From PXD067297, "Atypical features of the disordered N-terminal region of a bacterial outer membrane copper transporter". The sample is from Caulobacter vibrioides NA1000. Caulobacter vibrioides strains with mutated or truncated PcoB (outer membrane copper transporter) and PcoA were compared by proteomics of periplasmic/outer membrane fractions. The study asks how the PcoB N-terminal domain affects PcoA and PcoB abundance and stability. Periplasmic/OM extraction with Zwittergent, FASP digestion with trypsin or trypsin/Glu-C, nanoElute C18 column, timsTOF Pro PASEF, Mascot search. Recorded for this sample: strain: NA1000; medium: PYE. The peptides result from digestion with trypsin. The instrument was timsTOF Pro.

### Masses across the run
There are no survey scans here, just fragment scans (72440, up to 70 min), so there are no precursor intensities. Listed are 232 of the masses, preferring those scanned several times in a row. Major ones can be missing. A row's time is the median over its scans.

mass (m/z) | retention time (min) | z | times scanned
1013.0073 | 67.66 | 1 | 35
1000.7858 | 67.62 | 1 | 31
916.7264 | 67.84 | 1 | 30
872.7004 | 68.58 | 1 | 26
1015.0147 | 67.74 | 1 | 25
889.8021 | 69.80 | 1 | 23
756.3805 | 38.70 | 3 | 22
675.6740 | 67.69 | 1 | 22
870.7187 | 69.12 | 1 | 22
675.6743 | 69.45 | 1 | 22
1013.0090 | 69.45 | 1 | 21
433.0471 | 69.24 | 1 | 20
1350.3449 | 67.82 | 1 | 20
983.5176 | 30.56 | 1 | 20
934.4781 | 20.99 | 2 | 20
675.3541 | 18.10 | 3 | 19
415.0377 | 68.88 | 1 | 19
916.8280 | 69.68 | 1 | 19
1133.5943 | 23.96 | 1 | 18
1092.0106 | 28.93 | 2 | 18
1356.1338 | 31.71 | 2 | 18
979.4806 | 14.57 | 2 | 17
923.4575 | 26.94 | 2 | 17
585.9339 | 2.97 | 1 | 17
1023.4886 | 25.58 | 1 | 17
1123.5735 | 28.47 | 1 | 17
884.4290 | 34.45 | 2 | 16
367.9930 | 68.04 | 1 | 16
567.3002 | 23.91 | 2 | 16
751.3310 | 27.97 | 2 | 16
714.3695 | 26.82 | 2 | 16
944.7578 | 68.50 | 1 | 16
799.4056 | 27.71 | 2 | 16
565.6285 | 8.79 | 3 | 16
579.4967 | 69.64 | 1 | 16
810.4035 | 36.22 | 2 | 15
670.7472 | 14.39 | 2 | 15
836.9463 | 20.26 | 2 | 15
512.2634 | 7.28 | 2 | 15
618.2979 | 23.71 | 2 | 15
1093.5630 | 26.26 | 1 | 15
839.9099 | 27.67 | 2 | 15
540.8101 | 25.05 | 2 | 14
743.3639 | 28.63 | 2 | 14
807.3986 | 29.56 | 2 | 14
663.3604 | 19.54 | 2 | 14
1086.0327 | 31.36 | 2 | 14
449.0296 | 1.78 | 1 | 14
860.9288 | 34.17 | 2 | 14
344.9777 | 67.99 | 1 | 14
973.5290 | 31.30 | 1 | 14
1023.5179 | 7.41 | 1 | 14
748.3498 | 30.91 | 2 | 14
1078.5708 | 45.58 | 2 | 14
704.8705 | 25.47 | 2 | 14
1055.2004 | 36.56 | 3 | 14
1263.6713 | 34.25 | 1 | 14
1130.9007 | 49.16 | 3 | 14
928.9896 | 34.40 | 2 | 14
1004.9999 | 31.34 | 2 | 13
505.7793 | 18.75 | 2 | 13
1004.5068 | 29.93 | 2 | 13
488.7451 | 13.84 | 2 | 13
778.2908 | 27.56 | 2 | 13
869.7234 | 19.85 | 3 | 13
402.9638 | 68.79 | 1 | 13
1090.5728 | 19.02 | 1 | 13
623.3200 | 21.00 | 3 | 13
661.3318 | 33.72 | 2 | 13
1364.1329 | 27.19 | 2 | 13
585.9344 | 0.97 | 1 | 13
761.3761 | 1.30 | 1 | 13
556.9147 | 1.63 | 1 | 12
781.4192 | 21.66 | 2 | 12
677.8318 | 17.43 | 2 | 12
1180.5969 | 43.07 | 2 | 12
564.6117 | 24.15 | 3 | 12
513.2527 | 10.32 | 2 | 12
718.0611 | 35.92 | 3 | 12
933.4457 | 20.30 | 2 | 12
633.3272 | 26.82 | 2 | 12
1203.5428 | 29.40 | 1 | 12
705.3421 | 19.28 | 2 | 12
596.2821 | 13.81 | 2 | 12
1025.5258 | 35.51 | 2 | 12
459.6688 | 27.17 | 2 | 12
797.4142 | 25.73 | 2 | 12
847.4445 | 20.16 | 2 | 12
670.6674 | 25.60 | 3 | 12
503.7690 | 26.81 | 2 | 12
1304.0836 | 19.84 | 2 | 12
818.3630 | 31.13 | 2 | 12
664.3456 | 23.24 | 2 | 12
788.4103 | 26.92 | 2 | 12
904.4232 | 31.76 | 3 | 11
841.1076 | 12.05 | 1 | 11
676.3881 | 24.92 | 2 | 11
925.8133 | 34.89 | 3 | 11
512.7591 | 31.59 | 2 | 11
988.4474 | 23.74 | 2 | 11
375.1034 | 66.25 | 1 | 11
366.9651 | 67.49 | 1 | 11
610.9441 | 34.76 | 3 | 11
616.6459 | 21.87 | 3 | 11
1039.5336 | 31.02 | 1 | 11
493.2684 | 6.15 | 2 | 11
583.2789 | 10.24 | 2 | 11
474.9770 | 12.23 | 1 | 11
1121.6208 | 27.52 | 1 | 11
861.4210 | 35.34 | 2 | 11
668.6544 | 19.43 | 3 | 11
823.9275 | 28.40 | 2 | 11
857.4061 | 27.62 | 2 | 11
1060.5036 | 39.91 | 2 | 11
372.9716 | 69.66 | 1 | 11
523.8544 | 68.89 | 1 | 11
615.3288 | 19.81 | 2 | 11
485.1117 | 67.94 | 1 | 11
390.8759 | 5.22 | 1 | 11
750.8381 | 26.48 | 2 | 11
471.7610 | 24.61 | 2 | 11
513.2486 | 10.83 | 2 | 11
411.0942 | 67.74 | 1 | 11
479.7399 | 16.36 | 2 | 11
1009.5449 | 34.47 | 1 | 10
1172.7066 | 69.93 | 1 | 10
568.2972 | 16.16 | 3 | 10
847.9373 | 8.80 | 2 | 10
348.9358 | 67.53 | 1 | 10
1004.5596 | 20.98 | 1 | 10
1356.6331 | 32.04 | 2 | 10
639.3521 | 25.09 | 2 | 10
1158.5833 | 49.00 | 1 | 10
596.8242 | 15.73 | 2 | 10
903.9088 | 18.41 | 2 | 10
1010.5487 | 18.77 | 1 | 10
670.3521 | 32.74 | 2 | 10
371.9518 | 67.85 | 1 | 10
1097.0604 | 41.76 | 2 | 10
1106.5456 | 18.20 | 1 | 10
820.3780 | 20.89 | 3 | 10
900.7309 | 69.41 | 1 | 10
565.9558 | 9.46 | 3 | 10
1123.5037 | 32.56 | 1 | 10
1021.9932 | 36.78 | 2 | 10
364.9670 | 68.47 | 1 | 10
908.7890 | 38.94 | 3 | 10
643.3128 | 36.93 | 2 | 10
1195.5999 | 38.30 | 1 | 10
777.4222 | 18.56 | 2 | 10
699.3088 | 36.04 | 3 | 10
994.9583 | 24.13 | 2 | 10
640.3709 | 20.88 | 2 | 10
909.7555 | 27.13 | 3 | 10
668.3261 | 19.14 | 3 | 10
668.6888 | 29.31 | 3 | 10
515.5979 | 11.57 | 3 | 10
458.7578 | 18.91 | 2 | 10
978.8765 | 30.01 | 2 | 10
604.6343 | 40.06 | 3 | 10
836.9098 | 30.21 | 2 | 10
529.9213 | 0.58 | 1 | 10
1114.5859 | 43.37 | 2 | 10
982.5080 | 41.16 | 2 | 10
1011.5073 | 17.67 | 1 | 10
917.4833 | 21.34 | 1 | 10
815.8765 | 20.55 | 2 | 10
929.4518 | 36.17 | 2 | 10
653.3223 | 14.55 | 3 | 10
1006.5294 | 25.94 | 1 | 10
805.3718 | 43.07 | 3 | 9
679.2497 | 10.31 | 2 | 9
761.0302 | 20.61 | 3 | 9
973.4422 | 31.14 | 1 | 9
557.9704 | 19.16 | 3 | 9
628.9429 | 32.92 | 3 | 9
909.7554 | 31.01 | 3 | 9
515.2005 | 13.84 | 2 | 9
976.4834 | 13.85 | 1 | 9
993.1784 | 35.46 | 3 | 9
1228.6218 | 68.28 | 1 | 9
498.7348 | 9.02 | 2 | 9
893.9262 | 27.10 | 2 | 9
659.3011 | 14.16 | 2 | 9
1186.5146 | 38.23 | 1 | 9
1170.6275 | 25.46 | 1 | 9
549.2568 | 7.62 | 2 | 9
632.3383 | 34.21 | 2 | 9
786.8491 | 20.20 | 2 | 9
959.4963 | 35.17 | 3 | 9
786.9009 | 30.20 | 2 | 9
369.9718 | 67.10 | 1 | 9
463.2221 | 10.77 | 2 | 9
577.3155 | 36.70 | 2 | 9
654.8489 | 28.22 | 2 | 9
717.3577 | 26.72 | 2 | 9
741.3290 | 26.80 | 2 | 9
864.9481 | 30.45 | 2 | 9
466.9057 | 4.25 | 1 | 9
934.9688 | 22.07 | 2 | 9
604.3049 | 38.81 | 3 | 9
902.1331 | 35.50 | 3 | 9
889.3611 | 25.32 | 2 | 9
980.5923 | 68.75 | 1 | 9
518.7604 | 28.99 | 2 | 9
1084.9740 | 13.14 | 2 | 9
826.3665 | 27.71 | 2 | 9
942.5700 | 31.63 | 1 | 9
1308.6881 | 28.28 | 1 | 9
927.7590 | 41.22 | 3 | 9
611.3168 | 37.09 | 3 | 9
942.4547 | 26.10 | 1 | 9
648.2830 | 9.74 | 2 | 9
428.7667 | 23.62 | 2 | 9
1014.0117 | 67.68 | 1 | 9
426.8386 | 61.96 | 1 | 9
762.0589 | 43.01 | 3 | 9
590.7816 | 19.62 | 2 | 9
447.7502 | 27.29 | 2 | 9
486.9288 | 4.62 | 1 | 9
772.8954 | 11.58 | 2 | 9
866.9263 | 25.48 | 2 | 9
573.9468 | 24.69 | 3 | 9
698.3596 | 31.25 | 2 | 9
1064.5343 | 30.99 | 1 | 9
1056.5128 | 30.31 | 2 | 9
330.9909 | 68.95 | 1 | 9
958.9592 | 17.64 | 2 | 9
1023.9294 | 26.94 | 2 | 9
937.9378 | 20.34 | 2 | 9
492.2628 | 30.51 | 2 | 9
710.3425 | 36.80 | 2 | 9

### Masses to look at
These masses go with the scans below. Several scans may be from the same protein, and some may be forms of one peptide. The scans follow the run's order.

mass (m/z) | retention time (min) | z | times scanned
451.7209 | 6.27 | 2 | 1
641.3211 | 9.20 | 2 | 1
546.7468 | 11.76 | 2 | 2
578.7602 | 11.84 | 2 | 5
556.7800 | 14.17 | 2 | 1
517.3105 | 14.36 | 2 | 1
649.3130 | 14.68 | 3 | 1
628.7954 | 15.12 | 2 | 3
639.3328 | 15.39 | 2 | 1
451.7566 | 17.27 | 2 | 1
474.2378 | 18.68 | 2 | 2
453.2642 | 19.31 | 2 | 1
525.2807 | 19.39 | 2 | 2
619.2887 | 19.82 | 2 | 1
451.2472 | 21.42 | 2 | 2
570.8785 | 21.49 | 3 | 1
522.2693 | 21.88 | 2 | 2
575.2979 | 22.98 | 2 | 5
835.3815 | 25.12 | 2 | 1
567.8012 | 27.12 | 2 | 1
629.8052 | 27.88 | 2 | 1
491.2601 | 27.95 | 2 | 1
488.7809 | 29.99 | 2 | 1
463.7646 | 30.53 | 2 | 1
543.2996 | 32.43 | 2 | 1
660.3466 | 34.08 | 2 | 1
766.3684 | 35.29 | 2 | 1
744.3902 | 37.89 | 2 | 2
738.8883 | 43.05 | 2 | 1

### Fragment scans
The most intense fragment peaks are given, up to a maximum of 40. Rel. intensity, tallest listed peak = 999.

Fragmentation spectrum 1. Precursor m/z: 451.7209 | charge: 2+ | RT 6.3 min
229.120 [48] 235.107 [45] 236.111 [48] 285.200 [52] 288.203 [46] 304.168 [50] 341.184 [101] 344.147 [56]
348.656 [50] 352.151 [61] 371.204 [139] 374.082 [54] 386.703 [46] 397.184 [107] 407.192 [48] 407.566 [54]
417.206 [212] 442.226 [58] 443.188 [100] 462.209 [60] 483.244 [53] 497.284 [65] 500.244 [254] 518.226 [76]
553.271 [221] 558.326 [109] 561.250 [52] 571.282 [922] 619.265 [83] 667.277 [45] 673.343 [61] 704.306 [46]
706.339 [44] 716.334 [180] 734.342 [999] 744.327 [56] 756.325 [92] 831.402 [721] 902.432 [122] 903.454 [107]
Peptide: APYAESHK, firm, 99%
Source protein: UPF0056 inner membrane protein (CCNA_00105, A0A0H3C3S7)
Ions assigned:
371.204,y3
500.244,y4
571.282,y5
734.342,y6
831.402,y7
619.265,b6
756.325,b7
553.271,y5-18
716.334,y6-18
407.192,y7-18(2+)
304.168,a3
902.432,prec
235.107,internal YA

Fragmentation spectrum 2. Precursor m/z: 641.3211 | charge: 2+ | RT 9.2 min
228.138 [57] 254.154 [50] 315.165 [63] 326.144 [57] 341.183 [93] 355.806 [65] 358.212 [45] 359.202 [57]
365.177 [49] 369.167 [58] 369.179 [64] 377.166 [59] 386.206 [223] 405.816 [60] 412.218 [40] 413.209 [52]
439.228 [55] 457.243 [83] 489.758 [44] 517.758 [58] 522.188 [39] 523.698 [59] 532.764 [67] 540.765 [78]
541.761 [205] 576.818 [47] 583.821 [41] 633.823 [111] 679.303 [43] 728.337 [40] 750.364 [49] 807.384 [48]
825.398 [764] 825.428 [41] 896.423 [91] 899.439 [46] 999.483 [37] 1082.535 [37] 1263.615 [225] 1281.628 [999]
Peptide: SLNAAPHSGYHK, good, 90%
Source protein: FtsZ-localized protein C (fzlC, A0A0H3C3S1)
Ions assigned:
728.337,y6
825.398,y7
413.209,y7(2+)
896.423,y8
315.165,b3
386.206,b4
457.243,b5
807.384,y7-18
369.179,b4-17
439.228,b5-18
1281.628,prec

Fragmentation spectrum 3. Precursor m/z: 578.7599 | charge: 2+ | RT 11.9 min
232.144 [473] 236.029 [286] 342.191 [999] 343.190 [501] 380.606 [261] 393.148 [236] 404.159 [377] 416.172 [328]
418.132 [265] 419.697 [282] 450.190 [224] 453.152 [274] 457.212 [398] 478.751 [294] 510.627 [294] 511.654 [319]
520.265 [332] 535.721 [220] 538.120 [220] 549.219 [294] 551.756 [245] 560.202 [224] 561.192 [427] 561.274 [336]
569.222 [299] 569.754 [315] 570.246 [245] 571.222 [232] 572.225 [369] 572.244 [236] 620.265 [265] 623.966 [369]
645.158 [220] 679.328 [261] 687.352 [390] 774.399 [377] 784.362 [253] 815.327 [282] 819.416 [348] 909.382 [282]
Peptide: no peptide assigned

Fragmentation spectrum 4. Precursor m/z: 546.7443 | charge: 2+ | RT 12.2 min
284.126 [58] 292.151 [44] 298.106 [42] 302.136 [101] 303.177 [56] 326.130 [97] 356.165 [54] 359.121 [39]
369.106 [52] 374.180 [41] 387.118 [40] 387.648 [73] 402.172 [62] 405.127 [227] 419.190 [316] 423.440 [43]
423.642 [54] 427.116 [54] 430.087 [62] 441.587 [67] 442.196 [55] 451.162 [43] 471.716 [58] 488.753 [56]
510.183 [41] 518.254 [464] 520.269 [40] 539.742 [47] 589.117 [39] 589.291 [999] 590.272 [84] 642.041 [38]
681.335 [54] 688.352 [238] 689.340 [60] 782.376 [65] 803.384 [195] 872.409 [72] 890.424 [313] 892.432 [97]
Peptide: DSSDVAVEDR, firm, 99%
Source protein: Cation/multidrug efflux pump AcrB (acrB, A0A0H3CCS3)
Ions assigned:
419.190,y3
518.254,y4
589.291,y5
688.352,y6
803.384,y7
890.424,y8
405.127,b4
872.409,y8-18
387.118,b4-18
302.136,internal SDV

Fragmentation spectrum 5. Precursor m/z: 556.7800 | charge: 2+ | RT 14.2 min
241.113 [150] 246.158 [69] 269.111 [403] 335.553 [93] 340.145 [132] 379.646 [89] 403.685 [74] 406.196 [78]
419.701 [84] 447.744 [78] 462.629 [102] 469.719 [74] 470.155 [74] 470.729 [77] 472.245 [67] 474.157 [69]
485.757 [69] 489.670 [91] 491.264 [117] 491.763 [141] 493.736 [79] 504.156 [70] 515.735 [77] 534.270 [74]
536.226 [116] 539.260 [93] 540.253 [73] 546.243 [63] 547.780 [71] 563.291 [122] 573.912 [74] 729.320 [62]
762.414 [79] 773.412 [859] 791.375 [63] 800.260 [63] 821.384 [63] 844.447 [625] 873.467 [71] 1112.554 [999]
Peptide: MHAPISATER, good, 90%
Source protein: Acyltransferase 3 domain-containing protein (CCNA_02291, A0A0H3C9G4)
Ions assigned:
773.412,y7
844.447,y8
491.264,y9(2+)
269.111,b2
340.145,b3
469.719,b9(2+)
546.243,y5-17
791.375,b8-18
241.113,a2
547.780,prec-18(2+)
1112.554,prec
491.763,y9(2+) 13C

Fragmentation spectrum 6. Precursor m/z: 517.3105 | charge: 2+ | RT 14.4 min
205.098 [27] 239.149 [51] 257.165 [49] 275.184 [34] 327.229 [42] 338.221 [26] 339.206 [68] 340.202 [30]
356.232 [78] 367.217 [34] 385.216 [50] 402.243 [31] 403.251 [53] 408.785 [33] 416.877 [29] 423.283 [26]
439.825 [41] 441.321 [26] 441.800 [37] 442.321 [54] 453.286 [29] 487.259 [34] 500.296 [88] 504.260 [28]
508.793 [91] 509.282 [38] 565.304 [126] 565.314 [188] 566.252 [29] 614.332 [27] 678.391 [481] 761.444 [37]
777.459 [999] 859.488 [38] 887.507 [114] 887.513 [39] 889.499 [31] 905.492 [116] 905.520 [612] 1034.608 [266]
Peptide: KQVIYQVR, firm, 99%
Source protein: O-antigen polymerase (CCNA_00164, A0A0H3C5B6)
Ions assigned:
402.243,y3
565.314,y4
678.391,y5
777.459,y6
905.520,y7
257.165,b2
356.232,b3
859.488,b7
385.216,y3-17
239.149,b2-18
338.221,b3-18
339.206,b3-17
508.793,prec-17(2+)

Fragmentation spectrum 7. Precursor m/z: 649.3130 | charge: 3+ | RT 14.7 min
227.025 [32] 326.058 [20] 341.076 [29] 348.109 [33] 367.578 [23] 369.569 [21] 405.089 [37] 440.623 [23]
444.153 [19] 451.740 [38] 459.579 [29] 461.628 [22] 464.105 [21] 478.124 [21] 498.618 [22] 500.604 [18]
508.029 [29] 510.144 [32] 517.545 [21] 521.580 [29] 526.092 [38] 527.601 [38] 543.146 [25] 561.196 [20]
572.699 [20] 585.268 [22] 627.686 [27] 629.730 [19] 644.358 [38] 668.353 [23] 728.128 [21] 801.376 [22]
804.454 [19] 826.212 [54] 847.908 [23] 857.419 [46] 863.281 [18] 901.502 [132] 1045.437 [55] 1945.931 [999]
Peptide: ALRDESEEDPKEIEASK, tentative, 60%
Source protein: Succinate--CoA ligase [ADP-forming] subunit beta (sucC, B8GYZ1), if the peptide is right
Ions assigned:
804.454,y7
901.502,y8
801.376,b7
1045.437,b9
847.908,b15-18(2+)
1945.931,prec

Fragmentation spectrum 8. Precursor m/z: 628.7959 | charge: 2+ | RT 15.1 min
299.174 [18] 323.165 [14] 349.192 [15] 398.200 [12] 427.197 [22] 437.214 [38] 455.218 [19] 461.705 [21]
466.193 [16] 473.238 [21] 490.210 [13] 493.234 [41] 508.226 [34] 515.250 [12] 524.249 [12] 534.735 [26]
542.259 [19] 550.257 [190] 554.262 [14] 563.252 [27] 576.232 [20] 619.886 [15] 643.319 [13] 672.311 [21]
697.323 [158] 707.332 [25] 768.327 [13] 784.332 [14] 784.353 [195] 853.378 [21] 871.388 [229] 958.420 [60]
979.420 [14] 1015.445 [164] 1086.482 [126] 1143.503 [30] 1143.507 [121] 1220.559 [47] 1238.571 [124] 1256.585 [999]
Peptide: LGAGSSSFGSSGSR, firm, 99%
Source protein: O-antigen polymerase (CCNA_00164, A0A0H3C5B6)
Ions assigned:
493.234,y5
550.257,y6
697.323,y7
784.353,y8
871.388,y9
958.420,y10
1015.445,y11
508.226,y11(2+)
1086.482,y12
1143.503,y13
299.174,b4
473.238,b6
707.332,b8
853.378,y9-18
427.197,y9-18(2+)
534.735,y12-18(2+)
563.252,y13-18(2+)
455.218,b6-18
542.259,b7-18
1256.585,prec

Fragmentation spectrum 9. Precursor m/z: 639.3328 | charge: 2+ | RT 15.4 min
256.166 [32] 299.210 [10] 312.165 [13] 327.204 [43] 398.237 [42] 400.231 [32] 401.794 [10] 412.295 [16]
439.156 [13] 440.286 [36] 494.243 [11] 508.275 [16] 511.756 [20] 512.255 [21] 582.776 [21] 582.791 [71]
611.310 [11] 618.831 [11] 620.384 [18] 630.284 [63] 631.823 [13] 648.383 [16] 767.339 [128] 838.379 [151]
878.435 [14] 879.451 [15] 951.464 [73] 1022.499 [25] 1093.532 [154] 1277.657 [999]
Peptide: IAAALAHDDAGPR, firm, 99%
Source protein: FtsZ-localized protein C (fzlC, A0A0H3C3S1)
Ions assigned:
400.231,y4
630.284,y6
767.339,y7
838.379,y8
951.464,y9
1022.499,y10
511.756,y10(2+)
1093.532,y11
582.791,y12(2+)
256.166,b3
327.204,b4
440.286,b5
648.383,b7
878.435,b9
312.165,y3-17
299.210,a4
620.384,a7
1277.657,prec
439.156,internal AHDD
512.255,y10(2+) 13C

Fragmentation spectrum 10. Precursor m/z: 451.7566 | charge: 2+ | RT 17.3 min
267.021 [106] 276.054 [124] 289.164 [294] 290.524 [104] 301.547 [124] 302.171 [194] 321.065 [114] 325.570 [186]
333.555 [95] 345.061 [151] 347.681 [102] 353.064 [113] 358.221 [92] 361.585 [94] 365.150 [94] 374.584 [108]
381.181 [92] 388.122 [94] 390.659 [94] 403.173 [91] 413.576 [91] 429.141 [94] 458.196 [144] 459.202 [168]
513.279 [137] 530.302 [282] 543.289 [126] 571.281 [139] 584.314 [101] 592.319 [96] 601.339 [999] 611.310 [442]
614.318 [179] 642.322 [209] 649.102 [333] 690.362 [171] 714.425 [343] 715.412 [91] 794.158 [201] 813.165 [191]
Peptide: STIAQIGGR, firm, 99%
Source protein: Acyltransferase 3 domain-containing protein (CCNA_02291, A0A0H3C9G4)
Ions assigned:
289.164,y3
530.302,y5
601.339,y6
714.425,y7
302.171,b3
513.279,y5-17
584.314,y6-17

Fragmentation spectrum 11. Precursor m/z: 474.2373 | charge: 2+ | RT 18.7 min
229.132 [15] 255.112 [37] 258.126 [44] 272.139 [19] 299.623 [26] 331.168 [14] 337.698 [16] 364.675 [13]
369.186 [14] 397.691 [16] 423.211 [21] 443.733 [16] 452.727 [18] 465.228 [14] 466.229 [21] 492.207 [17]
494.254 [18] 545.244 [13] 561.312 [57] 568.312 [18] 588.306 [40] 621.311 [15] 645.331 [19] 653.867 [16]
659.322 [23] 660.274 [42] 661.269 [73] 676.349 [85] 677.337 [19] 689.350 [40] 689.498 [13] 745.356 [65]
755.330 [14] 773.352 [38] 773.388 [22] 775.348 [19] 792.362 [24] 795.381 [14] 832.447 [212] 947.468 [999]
Peptide: DRDSWLR, good, 95%
Source protein: Beta-xylanase (CCNA_03137, A0A0H3CBI1)
Ions assigned:
561.312,y4
676.349,y5
832.447,y6
272.139,b2
660.274,b5
773.352,b6
659.322,y5-17
255.112,b2-17
465.228,prec-18(2+)
947.468,prec
545.244,internal RDSW

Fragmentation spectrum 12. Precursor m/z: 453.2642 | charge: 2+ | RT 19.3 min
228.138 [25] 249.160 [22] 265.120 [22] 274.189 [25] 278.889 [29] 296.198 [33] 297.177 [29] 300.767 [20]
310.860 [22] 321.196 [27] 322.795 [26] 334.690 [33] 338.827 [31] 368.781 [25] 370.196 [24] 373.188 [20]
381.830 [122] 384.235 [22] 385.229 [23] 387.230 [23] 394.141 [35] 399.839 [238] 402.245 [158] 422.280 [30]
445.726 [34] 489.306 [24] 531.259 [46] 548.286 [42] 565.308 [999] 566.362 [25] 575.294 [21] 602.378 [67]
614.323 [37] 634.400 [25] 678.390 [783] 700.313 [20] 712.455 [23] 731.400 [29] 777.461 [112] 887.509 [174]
Compared with scan 6, this peptide measures about 128.09 Da lighter. Recurring here: scan 6's y3, y4, y5 and y6. Moved by the same mass: that scan's b3 to 228.138 (b2 here), b7 to 731.400 (b6 here).
Peptide: QVIYQVR, firm, 99%
Source protein: O-antigen polymerase (CCNA_00164, A0A0H3C5B6)
Ions assigned:
274.189,y2
402.245,y3
565.308,y4
678.390,y5
777.461,y6
228.138,b2
731.400,b6
384.235,y3-18
548.286,y4-17
614.323,b5-18

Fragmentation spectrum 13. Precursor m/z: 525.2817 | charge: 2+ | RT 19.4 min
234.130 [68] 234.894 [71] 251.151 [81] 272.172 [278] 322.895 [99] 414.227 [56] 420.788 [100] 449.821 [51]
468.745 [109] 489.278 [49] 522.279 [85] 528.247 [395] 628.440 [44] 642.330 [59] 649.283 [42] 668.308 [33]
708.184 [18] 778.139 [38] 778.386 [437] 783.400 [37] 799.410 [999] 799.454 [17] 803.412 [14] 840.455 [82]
Peptide: IHPMLADPR, good, 90%
Source protein: DegQ-family trypsin-like serine prototease (CCNA_00738, A0A0H3C5F5)
Ions assigned:
272.172,y2
799.410,y7
468.745,y8(2+)
251.151,b2
778.386,b7
528.247,internal PMLAD

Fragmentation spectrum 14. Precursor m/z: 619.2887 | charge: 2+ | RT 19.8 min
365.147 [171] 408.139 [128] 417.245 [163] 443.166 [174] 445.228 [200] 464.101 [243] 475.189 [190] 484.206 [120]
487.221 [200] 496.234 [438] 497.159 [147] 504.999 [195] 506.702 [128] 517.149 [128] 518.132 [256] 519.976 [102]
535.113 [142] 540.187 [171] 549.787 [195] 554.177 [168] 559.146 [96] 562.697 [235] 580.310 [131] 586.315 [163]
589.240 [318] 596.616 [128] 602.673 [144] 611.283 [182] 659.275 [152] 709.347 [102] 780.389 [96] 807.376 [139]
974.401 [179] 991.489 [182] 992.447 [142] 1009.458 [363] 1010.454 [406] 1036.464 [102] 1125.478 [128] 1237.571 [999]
Peptide: IDADNEYIER, good, 90%
Source protein: Polyisoprenylphosphate hexose-1-phosphotransferase pssZ (pssZ, A0A0H3CAQ7)
Ions assigned:
417.245,y3
580.310,y4
709.347,y5
1009.458,y8
992.447,y8-17
496.234,y8-18(2+)
1237.571,prec
1010.454,y8 13C

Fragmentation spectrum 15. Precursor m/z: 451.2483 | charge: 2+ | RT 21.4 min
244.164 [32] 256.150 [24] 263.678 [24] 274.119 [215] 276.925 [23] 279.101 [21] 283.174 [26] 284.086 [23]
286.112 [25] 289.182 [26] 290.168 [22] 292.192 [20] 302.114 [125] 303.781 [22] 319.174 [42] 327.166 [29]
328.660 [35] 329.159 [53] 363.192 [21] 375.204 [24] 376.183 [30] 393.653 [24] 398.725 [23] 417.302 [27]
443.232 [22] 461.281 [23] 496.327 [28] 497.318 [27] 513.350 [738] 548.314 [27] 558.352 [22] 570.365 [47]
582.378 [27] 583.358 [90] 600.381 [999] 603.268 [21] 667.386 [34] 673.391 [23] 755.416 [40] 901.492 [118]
Peptide: DWSPLKR, fair, 70%
Source protein: Metal-dependent hydrolase (CCNA_01406, A0A0H3C6G1), if the peptide is right
Ions assigned:
513.350,y4
600.381,y5
302.114,b2
496.327,y4-17
582.378,y5-18
583.358,y5-17
274.119,a2
901.492,prec

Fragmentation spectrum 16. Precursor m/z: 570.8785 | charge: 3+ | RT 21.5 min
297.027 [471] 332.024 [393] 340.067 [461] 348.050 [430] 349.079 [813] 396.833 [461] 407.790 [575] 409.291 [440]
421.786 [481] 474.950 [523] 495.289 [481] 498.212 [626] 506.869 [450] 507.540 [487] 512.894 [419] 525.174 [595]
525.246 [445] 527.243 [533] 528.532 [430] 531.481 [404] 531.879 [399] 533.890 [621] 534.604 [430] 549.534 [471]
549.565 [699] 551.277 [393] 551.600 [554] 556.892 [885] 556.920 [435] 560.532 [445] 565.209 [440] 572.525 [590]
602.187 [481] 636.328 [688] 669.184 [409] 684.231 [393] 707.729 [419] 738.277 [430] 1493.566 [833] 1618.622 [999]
Peptide: no peptide assigned

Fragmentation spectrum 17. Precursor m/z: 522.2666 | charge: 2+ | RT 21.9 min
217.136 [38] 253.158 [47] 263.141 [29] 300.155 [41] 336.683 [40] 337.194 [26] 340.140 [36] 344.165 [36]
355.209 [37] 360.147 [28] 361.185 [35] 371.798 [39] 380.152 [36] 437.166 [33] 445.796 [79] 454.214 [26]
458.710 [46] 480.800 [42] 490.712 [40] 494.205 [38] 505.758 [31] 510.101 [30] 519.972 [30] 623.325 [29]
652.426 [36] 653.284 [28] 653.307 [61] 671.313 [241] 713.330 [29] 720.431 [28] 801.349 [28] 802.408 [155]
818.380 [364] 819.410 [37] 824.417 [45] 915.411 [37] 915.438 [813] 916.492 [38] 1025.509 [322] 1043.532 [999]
Peptide: KPFEGFYR, good, 90%
Source protein: Cation/multidrug efflux pump AcrB (acrB, A0A0H3CCS3)
Ions assigned:
671.313,y5
818.380,y6
915.438,y7
653.307,y5-18
801.349,y6-17
355.209,b3-18
1043.532,prec

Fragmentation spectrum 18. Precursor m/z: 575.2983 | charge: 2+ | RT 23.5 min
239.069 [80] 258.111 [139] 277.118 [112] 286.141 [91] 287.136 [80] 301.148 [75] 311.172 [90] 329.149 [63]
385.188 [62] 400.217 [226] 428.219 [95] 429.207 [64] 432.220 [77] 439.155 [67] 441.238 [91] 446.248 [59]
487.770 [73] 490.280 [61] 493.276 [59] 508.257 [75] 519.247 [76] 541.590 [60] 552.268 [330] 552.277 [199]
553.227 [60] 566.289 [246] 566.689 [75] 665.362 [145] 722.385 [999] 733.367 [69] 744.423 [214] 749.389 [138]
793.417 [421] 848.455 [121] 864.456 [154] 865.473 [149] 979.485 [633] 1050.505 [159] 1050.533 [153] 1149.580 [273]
Peptide: VADAAGLSNGFK, firm, 99%
Source protein: Undecaprenyl-phosphomannose:protein mannosyltransferase (CCNA_00209, A0A0H3C413)
Ions assigned:
552.277,y5
665.362,y6
722.385,y7
793.417,y8
864.456,y9
979.485,y10
1050.533,y11
286.141,b3
428.219,b5
400.217,a5
566.289,prec-18(2+)
258.111,internal ADA
329.149,internal ADAA

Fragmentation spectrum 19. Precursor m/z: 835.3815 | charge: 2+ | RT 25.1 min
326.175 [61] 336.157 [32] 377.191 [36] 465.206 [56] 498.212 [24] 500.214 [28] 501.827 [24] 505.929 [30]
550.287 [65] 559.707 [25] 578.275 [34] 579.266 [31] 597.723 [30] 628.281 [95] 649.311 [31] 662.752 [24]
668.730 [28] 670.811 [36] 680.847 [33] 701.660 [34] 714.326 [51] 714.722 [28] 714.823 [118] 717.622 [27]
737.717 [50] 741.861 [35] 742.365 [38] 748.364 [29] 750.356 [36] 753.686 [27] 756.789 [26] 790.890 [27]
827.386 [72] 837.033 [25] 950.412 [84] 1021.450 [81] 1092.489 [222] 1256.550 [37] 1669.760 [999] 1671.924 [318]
Peptide: EITAYAASDHLC(cam)YR, firm, 99%
Source protein: ATP12 family chaperone protein (CCNA_02056, A0A0H3C829)
Ions assigned:
498.212,y3
748.364,y5
950.412,y7
1021.450,y8
1092.489,y9
628.281,y10(2+)
714.326,y12(2+)
578.275,b5
649.311,b6
326.175,b3-18
550.287,a5
1669.760,prec
336.157,internal TAY

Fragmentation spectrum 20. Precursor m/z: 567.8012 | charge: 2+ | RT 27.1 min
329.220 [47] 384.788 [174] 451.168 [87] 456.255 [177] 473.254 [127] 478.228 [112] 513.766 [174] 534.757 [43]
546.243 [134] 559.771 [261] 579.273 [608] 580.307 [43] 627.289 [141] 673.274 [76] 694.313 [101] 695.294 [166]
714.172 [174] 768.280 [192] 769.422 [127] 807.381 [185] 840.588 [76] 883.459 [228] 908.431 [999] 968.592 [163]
Peptide: ILTLDNDLFA, tentative, 50%
Source protein: Beta sliding clamp (dnaN, B8GXP6), if the peptide is right
Ions assigned:
579.273,y5
694.313,y6
807.381,y7
908.431,y8

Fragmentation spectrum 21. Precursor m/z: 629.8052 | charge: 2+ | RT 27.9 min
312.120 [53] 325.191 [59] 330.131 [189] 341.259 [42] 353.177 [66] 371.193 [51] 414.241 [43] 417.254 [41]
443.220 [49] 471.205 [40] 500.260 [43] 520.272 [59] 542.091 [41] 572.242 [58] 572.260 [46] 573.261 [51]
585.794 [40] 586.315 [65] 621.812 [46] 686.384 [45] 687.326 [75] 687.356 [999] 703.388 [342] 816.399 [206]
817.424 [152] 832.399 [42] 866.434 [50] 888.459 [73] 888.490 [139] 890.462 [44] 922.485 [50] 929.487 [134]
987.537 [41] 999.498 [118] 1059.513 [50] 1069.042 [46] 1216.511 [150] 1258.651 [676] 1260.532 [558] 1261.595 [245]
Peptide: EAELEPAGWTR, good, 90%
Source protein: Methyltransferase (CCNA_00554, A0A0H3C5R0)
Ions assigned:
687.356,y6
816.399,y7
929.487,y8
330.131,b3
443.220,b4
572.260,b5
312.120,b3-18

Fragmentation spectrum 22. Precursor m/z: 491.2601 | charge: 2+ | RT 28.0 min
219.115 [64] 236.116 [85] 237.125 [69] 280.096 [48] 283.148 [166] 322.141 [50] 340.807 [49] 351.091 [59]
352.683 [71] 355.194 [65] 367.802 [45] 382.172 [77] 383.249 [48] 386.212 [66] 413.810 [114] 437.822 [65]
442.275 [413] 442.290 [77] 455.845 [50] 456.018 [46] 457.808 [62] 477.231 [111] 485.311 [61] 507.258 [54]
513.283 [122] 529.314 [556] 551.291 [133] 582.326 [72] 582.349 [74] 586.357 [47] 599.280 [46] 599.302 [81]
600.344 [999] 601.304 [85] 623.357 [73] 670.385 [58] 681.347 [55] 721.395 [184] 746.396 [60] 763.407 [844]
Peptide: AFYASPLGR, firm, 99%
Source protein: Methyltransferase (CCNA_00554, A0A0H3C5R0)
Ions assigned:
442.275,y4
529.314,y5
600.344,y6
763.407,y7
219.115,b2
382.172,b3
582.326,y6-18
746.396,y7-17
355.194,internal SPLG

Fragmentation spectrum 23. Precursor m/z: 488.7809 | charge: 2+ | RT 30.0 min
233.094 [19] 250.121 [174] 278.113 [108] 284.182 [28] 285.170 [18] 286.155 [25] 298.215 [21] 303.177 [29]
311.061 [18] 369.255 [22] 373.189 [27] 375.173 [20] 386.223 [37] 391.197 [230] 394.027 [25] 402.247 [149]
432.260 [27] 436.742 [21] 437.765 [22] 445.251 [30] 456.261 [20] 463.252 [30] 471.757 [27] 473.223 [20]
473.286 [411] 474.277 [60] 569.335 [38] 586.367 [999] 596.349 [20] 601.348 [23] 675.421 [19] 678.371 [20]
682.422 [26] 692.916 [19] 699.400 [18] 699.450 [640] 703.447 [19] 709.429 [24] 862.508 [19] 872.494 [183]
Peptide: NYILAVAGR, firm, 99%
Source protein: Beta-xylanase (CCNA_03137, A0A0H3CBI1)
Ions assigned:
303.177,y3
402.247,y4
473.286,y5
586.367,y6
699.450,y7
862.508,y8
278.113,b2
391.197,b3
569.335,y6-17
285.170,y6-17(2+)
682.422,y7-17
373.189,b3-18
250.121,a2

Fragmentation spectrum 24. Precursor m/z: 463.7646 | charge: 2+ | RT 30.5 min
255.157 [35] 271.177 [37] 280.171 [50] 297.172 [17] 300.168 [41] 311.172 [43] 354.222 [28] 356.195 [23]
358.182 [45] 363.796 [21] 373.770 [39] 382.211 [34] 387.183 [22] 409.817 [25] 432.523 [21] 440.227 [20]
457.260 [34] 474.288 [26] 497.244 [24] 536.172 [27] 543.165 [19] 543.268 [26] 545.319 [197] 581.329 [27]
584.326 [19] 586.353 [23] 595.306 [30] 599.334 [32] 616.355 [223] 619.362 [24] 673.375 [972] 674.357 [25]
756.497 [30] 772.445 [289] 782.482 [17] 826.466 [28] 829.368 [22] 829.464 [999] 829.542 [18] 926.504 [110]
Peptide: PGVGAAWLR, firm, 99%
Source protein: O-antigen polymerase (CCNA_00164, A0A0H3C5B6)
Ions assigned:
474.288,y3
545.319,y4
616.355,y5
673.375,y6
772.445,y7
829.464,y8
311.172,b4
382.211,b5
271.177,y2-17
457.260,y3-17
599.334,y5-17
300.168,y5-17(2+)

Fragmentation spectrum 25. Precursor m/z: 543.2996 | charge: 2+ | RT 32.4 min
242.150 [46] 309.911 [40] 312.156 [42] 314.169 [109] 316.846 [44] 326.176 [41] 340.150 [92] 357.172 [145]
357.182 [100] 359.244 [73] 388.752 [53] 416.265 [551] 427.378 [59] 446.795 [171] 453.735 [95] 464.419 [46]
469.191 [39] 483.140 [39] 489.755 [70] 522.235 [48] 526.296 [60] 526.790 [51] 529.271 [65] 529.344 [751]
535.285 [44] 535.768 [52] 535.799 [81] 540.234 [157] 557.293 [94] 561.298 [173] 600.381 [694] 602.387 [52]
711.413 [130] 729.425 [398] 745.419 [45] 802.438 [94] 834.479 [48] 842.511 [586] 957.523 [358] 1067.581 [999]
Peptide: QDLEALGALR, firm, 99%
Source protein: Cation/multidrug efflux pump AcrB (acrB, A0A0H3CCS3)
Ions assigned:
359.244,y3
416.265,y4
529.344,y5
600.381,y6
729.425,y7
842.511,y8
957.523,y9
357.172,b3
711.413,y7-18
340.150,b3-17
469.191,b4-17
540.234,b5-17
242.150,internal ALG
314.169,internal LEA

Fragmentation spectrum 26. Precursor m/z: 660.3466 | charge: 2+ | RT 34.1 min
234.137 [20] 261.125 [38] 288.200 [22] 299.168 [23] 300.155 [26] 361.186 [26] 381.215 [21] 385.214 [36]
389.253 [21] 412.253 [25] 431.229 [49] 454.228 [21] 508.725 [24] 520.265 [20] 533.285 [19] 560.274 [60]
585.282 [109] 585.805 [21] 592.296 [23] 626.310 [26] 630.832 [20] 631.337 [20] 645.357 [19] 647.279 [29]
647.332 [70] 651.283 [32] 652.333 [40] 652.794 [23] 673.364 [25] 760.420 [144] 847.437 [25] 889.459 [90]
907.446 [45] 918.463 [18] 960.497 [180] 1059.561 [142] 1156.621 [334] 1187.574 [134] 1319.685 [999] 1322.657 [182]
Peptide: YPVAEIEETIR, firm, 99%
Source protein: Metal-dependent hydrolase (CCNA_01406, A0A0H3C6G1)
Ions assigned:
288.200,y2
389.253,y3
647.332,y5
760.420,y6
889.459,y7
960.497,y8
1059.561,y9
1156.621,y10
261.125,b2
431.229,b4
560.274,b5
673.364,b6
645.357,a6
1319.685,prec
300.155,internal VAE

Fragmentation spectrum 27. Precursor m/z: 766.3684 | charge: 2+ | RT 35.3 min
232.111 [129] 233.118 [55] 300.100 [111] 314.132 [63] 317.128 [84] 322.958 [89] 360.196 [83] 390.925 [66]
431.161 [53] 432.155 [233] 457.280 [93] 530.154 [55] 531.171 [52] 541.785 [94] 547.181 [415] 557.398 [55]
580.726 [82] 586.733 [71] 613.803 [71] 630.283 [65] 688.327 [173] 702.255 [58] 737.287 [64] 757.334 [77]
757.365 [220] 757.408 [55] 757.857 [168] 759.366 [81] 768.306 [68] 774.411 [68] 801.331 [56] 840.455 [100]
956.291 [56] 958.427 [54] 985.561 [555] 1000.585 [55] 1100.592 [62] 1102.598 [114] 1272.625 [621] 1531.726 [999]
Peptide: C(cam)VGDDPDTDLALIK, good, 90%
Source protein: DegQ-family trypsin-like serine prototease (CCNA_00738, A0A0H3C5F5)
Ions assigned:
557.398,y5
985.561,y9
1100.592,y10
1272.625,y12
317.128,b3
432.155,b4
547.181,b5
541.785,y10-18(2+)
232.111,a2
757.365,prec-18(2+)
757.857,prec-17(2+)
1531.726,prec
314.132,internal PDT

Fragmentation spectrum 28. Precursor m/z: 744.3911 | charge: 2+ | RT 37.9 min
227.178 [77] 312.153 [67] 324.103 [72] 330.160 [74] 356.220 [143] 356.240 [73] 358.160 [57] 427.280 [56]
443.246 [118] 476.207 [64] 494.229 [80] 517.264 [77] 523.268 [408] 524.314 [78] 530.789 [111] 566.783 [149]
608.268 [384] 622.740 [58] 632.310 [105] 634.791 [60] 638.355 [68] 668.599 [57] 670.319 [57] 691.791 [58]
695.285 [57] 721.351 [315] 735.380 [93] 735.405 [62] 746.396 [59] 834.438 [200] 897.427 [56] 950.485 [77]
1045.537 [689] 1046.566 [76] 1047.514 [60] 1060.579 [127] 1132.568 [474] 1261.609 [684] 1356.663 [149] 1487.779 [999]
Peptide: LIESPNLLNEMSK, firm, 99%
Source protein: GT1-family glycosyltransferase (CCNA_00469, A0A0H3C3T2)
Ions assigned:
494.229,y4
608.268,y5
721.351,y6
834.438,y7
1045.537,y9
523.268,y9(2+)
1132.568,y10
566.783,y10(2+)
1261.609,y11
227.178,b2
356.220,b3
443.246,b4
1356.663,y12-18
735.380,prec-18(2+)
1487.779,prec

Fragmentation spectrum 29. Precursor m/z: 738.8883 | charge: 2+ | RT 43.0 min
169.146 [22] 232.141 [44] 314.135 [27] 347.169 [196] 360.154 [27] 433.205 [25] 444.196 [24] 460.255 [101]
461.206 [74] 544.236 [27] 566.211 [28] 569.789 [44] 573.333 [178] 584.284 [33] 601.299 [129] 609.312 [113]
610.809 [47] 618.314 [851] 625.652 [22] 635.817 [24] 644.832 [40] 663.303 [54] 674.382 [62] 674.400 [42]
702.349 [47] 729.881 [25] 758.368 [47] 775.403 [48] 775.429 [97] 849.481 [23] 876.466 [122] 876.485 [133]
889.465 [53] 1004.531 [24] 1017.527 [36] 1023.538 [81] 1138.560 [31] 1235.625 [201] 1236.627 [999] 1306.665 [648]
Peptide: RAEHPAITPTGGNR, tentative, 45%
Source protein: Serine hydrolase (CA606_20365, A0A2S1B7P7), if the peptide is right
Ions assigned:
601.299,y6
702.349,y7
775.429,b7
876.466,b8
584.284,y6-17
729.881,prec-18(2+)

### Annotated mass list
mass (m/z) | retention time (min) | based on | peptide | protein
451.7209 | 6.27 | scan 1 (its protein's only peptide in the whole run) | APYAESHK | UPF0056 inner membrane protein (A0A0H3C3S7) (rests on one peptide)
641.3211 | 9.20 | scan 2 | SLNAAPHSGYHK | fzlC
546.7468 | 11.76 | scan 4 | DSSDVAVEDR | acrB
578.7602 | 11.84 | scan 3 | unlabelled | -
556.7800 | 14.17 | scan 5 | MHAPISATER | Acyltransferase 3 domain-containing protein (A0A0H3C9G4)
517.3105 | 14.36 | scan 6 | KQVIYQVR | O-antigen polymerase (A0A0H3C5B6)
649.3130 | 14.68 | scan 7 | ALRDESEEDPKEIEASK (uncertain) | sucC, if the peptide is right
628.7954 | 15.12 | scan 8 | LGAGSSSFGSSGSR | O-antigen polymerase (A0A0H3C5B6)
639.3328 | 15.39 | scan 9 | IAAALAHDDAGPR | fzlC
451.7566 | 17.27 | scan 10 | STIAQIGGR | Acyltransferase 3 domain-containing protein (A0A0H3C9G4)
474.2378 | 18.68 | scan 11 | DRDSWLR | Beta-xylanase (A0A0H3CBI1)
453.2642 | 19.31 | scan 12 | QVIYQVR | O-antigen polymerase (A0A0H3C5B6)
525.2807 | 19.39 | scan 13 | IHPMLADPR | DegQ-family trypsin-like serine prototease (A0A0H3C5F5)
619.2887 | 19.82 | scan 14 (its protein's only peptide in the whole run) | IDADNEYIER | pssZ (rests on one peptide)
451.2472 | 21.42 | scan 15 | DWSPLKR (uncertain) | Metal-dependent hydrolase (A0A0H3C6G1), if the peptide is right
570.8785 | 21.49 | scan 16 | unlabelled | -
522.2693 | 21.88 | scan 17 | KPFEGFYR | acrB
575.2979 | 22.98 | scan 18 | VADAAGLSNGFK | Undecaprenyl-phosphomannose:protein mannosyltransferase (A0A0H3C413)
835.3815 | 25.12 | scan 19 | EITAYAASDHLC(cam)YR | ATP12 family chaperone protein (A0A0H3C829)
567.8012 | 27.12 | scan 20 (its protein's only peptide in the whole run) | ILTLDNDLFA (uncertain) | dnaN, if the peptide is right (rests on one peptide)
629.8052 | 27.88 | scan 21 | EAELEPAGWTR | Methyltransferase (A0A0H3C5R0)
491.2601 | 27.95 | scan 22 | AFYASPLGR | Methyltransferase (A0A0H3C5R0)
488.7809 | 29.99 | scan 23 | NYILAVAGR | Beta-xylanase (A0A0H3CBI1)
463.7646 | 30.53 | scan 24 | PGVGAAWLR | O-antigen polymerase (A0A0H3C5B6)
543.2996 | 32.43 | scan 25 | QDLEALGALR | acrB
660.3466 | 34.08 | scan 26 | YPVAEIEETIR | Metal-dependent hydrolase (A0A0H3C6G1)
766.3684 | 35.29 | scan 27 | C(cam)VGDDPDTDLALIK | DegQ-family trypsin-like serine prototease (A0A0H3C5F5)
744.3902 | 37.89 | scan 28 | LIESPNLLNEMSK | GT1-family glycosyltransferase (A0A0H3C3T2)
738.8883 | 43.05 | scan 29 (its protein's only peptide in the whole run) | RAEHPAITPTGGNR (only a guess) | Serine hydrolase (A0A2S1B7P7), if the peptide is right (rests on one peptide)

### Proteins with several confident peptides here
- Scans 2 and 9: 2 peptides of FtsZ-localized protein C (fzlC, A0A0H3C3S1). These scans cover residues 310-334 of its 576 residues.
- Scans 4, 17 and 25: 3 peptides of Cation/multidrug efflux pump AcrB (acrB, A0A0H3CCS3). These scans cover residues 303-312, 512-519 and 765-774 of its 1041 residues.
- Scans 5 and 10: 2 peptides of Acyltransferase 3 domain-containing protein (CCNA_02291, A0A0H3C9G4). These scans cover residues 8-26 of its 412 residues.
- Scans 6, 8, 12 and 24: 4 peptides of O-antigen polymerase (CCNA_00164, A0A0H3C5B6). These scans cover residues 7-20, 531-539 and 591-598 of its 641 residues.
- Scans 11 and 23: 2 peptides of Beta-xylanase (CCNA_03137, A0A0H3CBI1). These scans cover residues 134-142 and 313-319 of its 352 residues.
- Scans 13 and 27: 2 peptides of DegQ-family trypsin-like serine prototease (CCNA_00738, A0A0H3C5F5). These scans cover residues 77-85 and 128-141 of its 363 residues.
- Scans 21 and 22: 2 peptides of Methyltransferase (CCNA_00554, A0A0H3C5R0). These scans cover residues 10-18 and 164-174 of its 268 residues.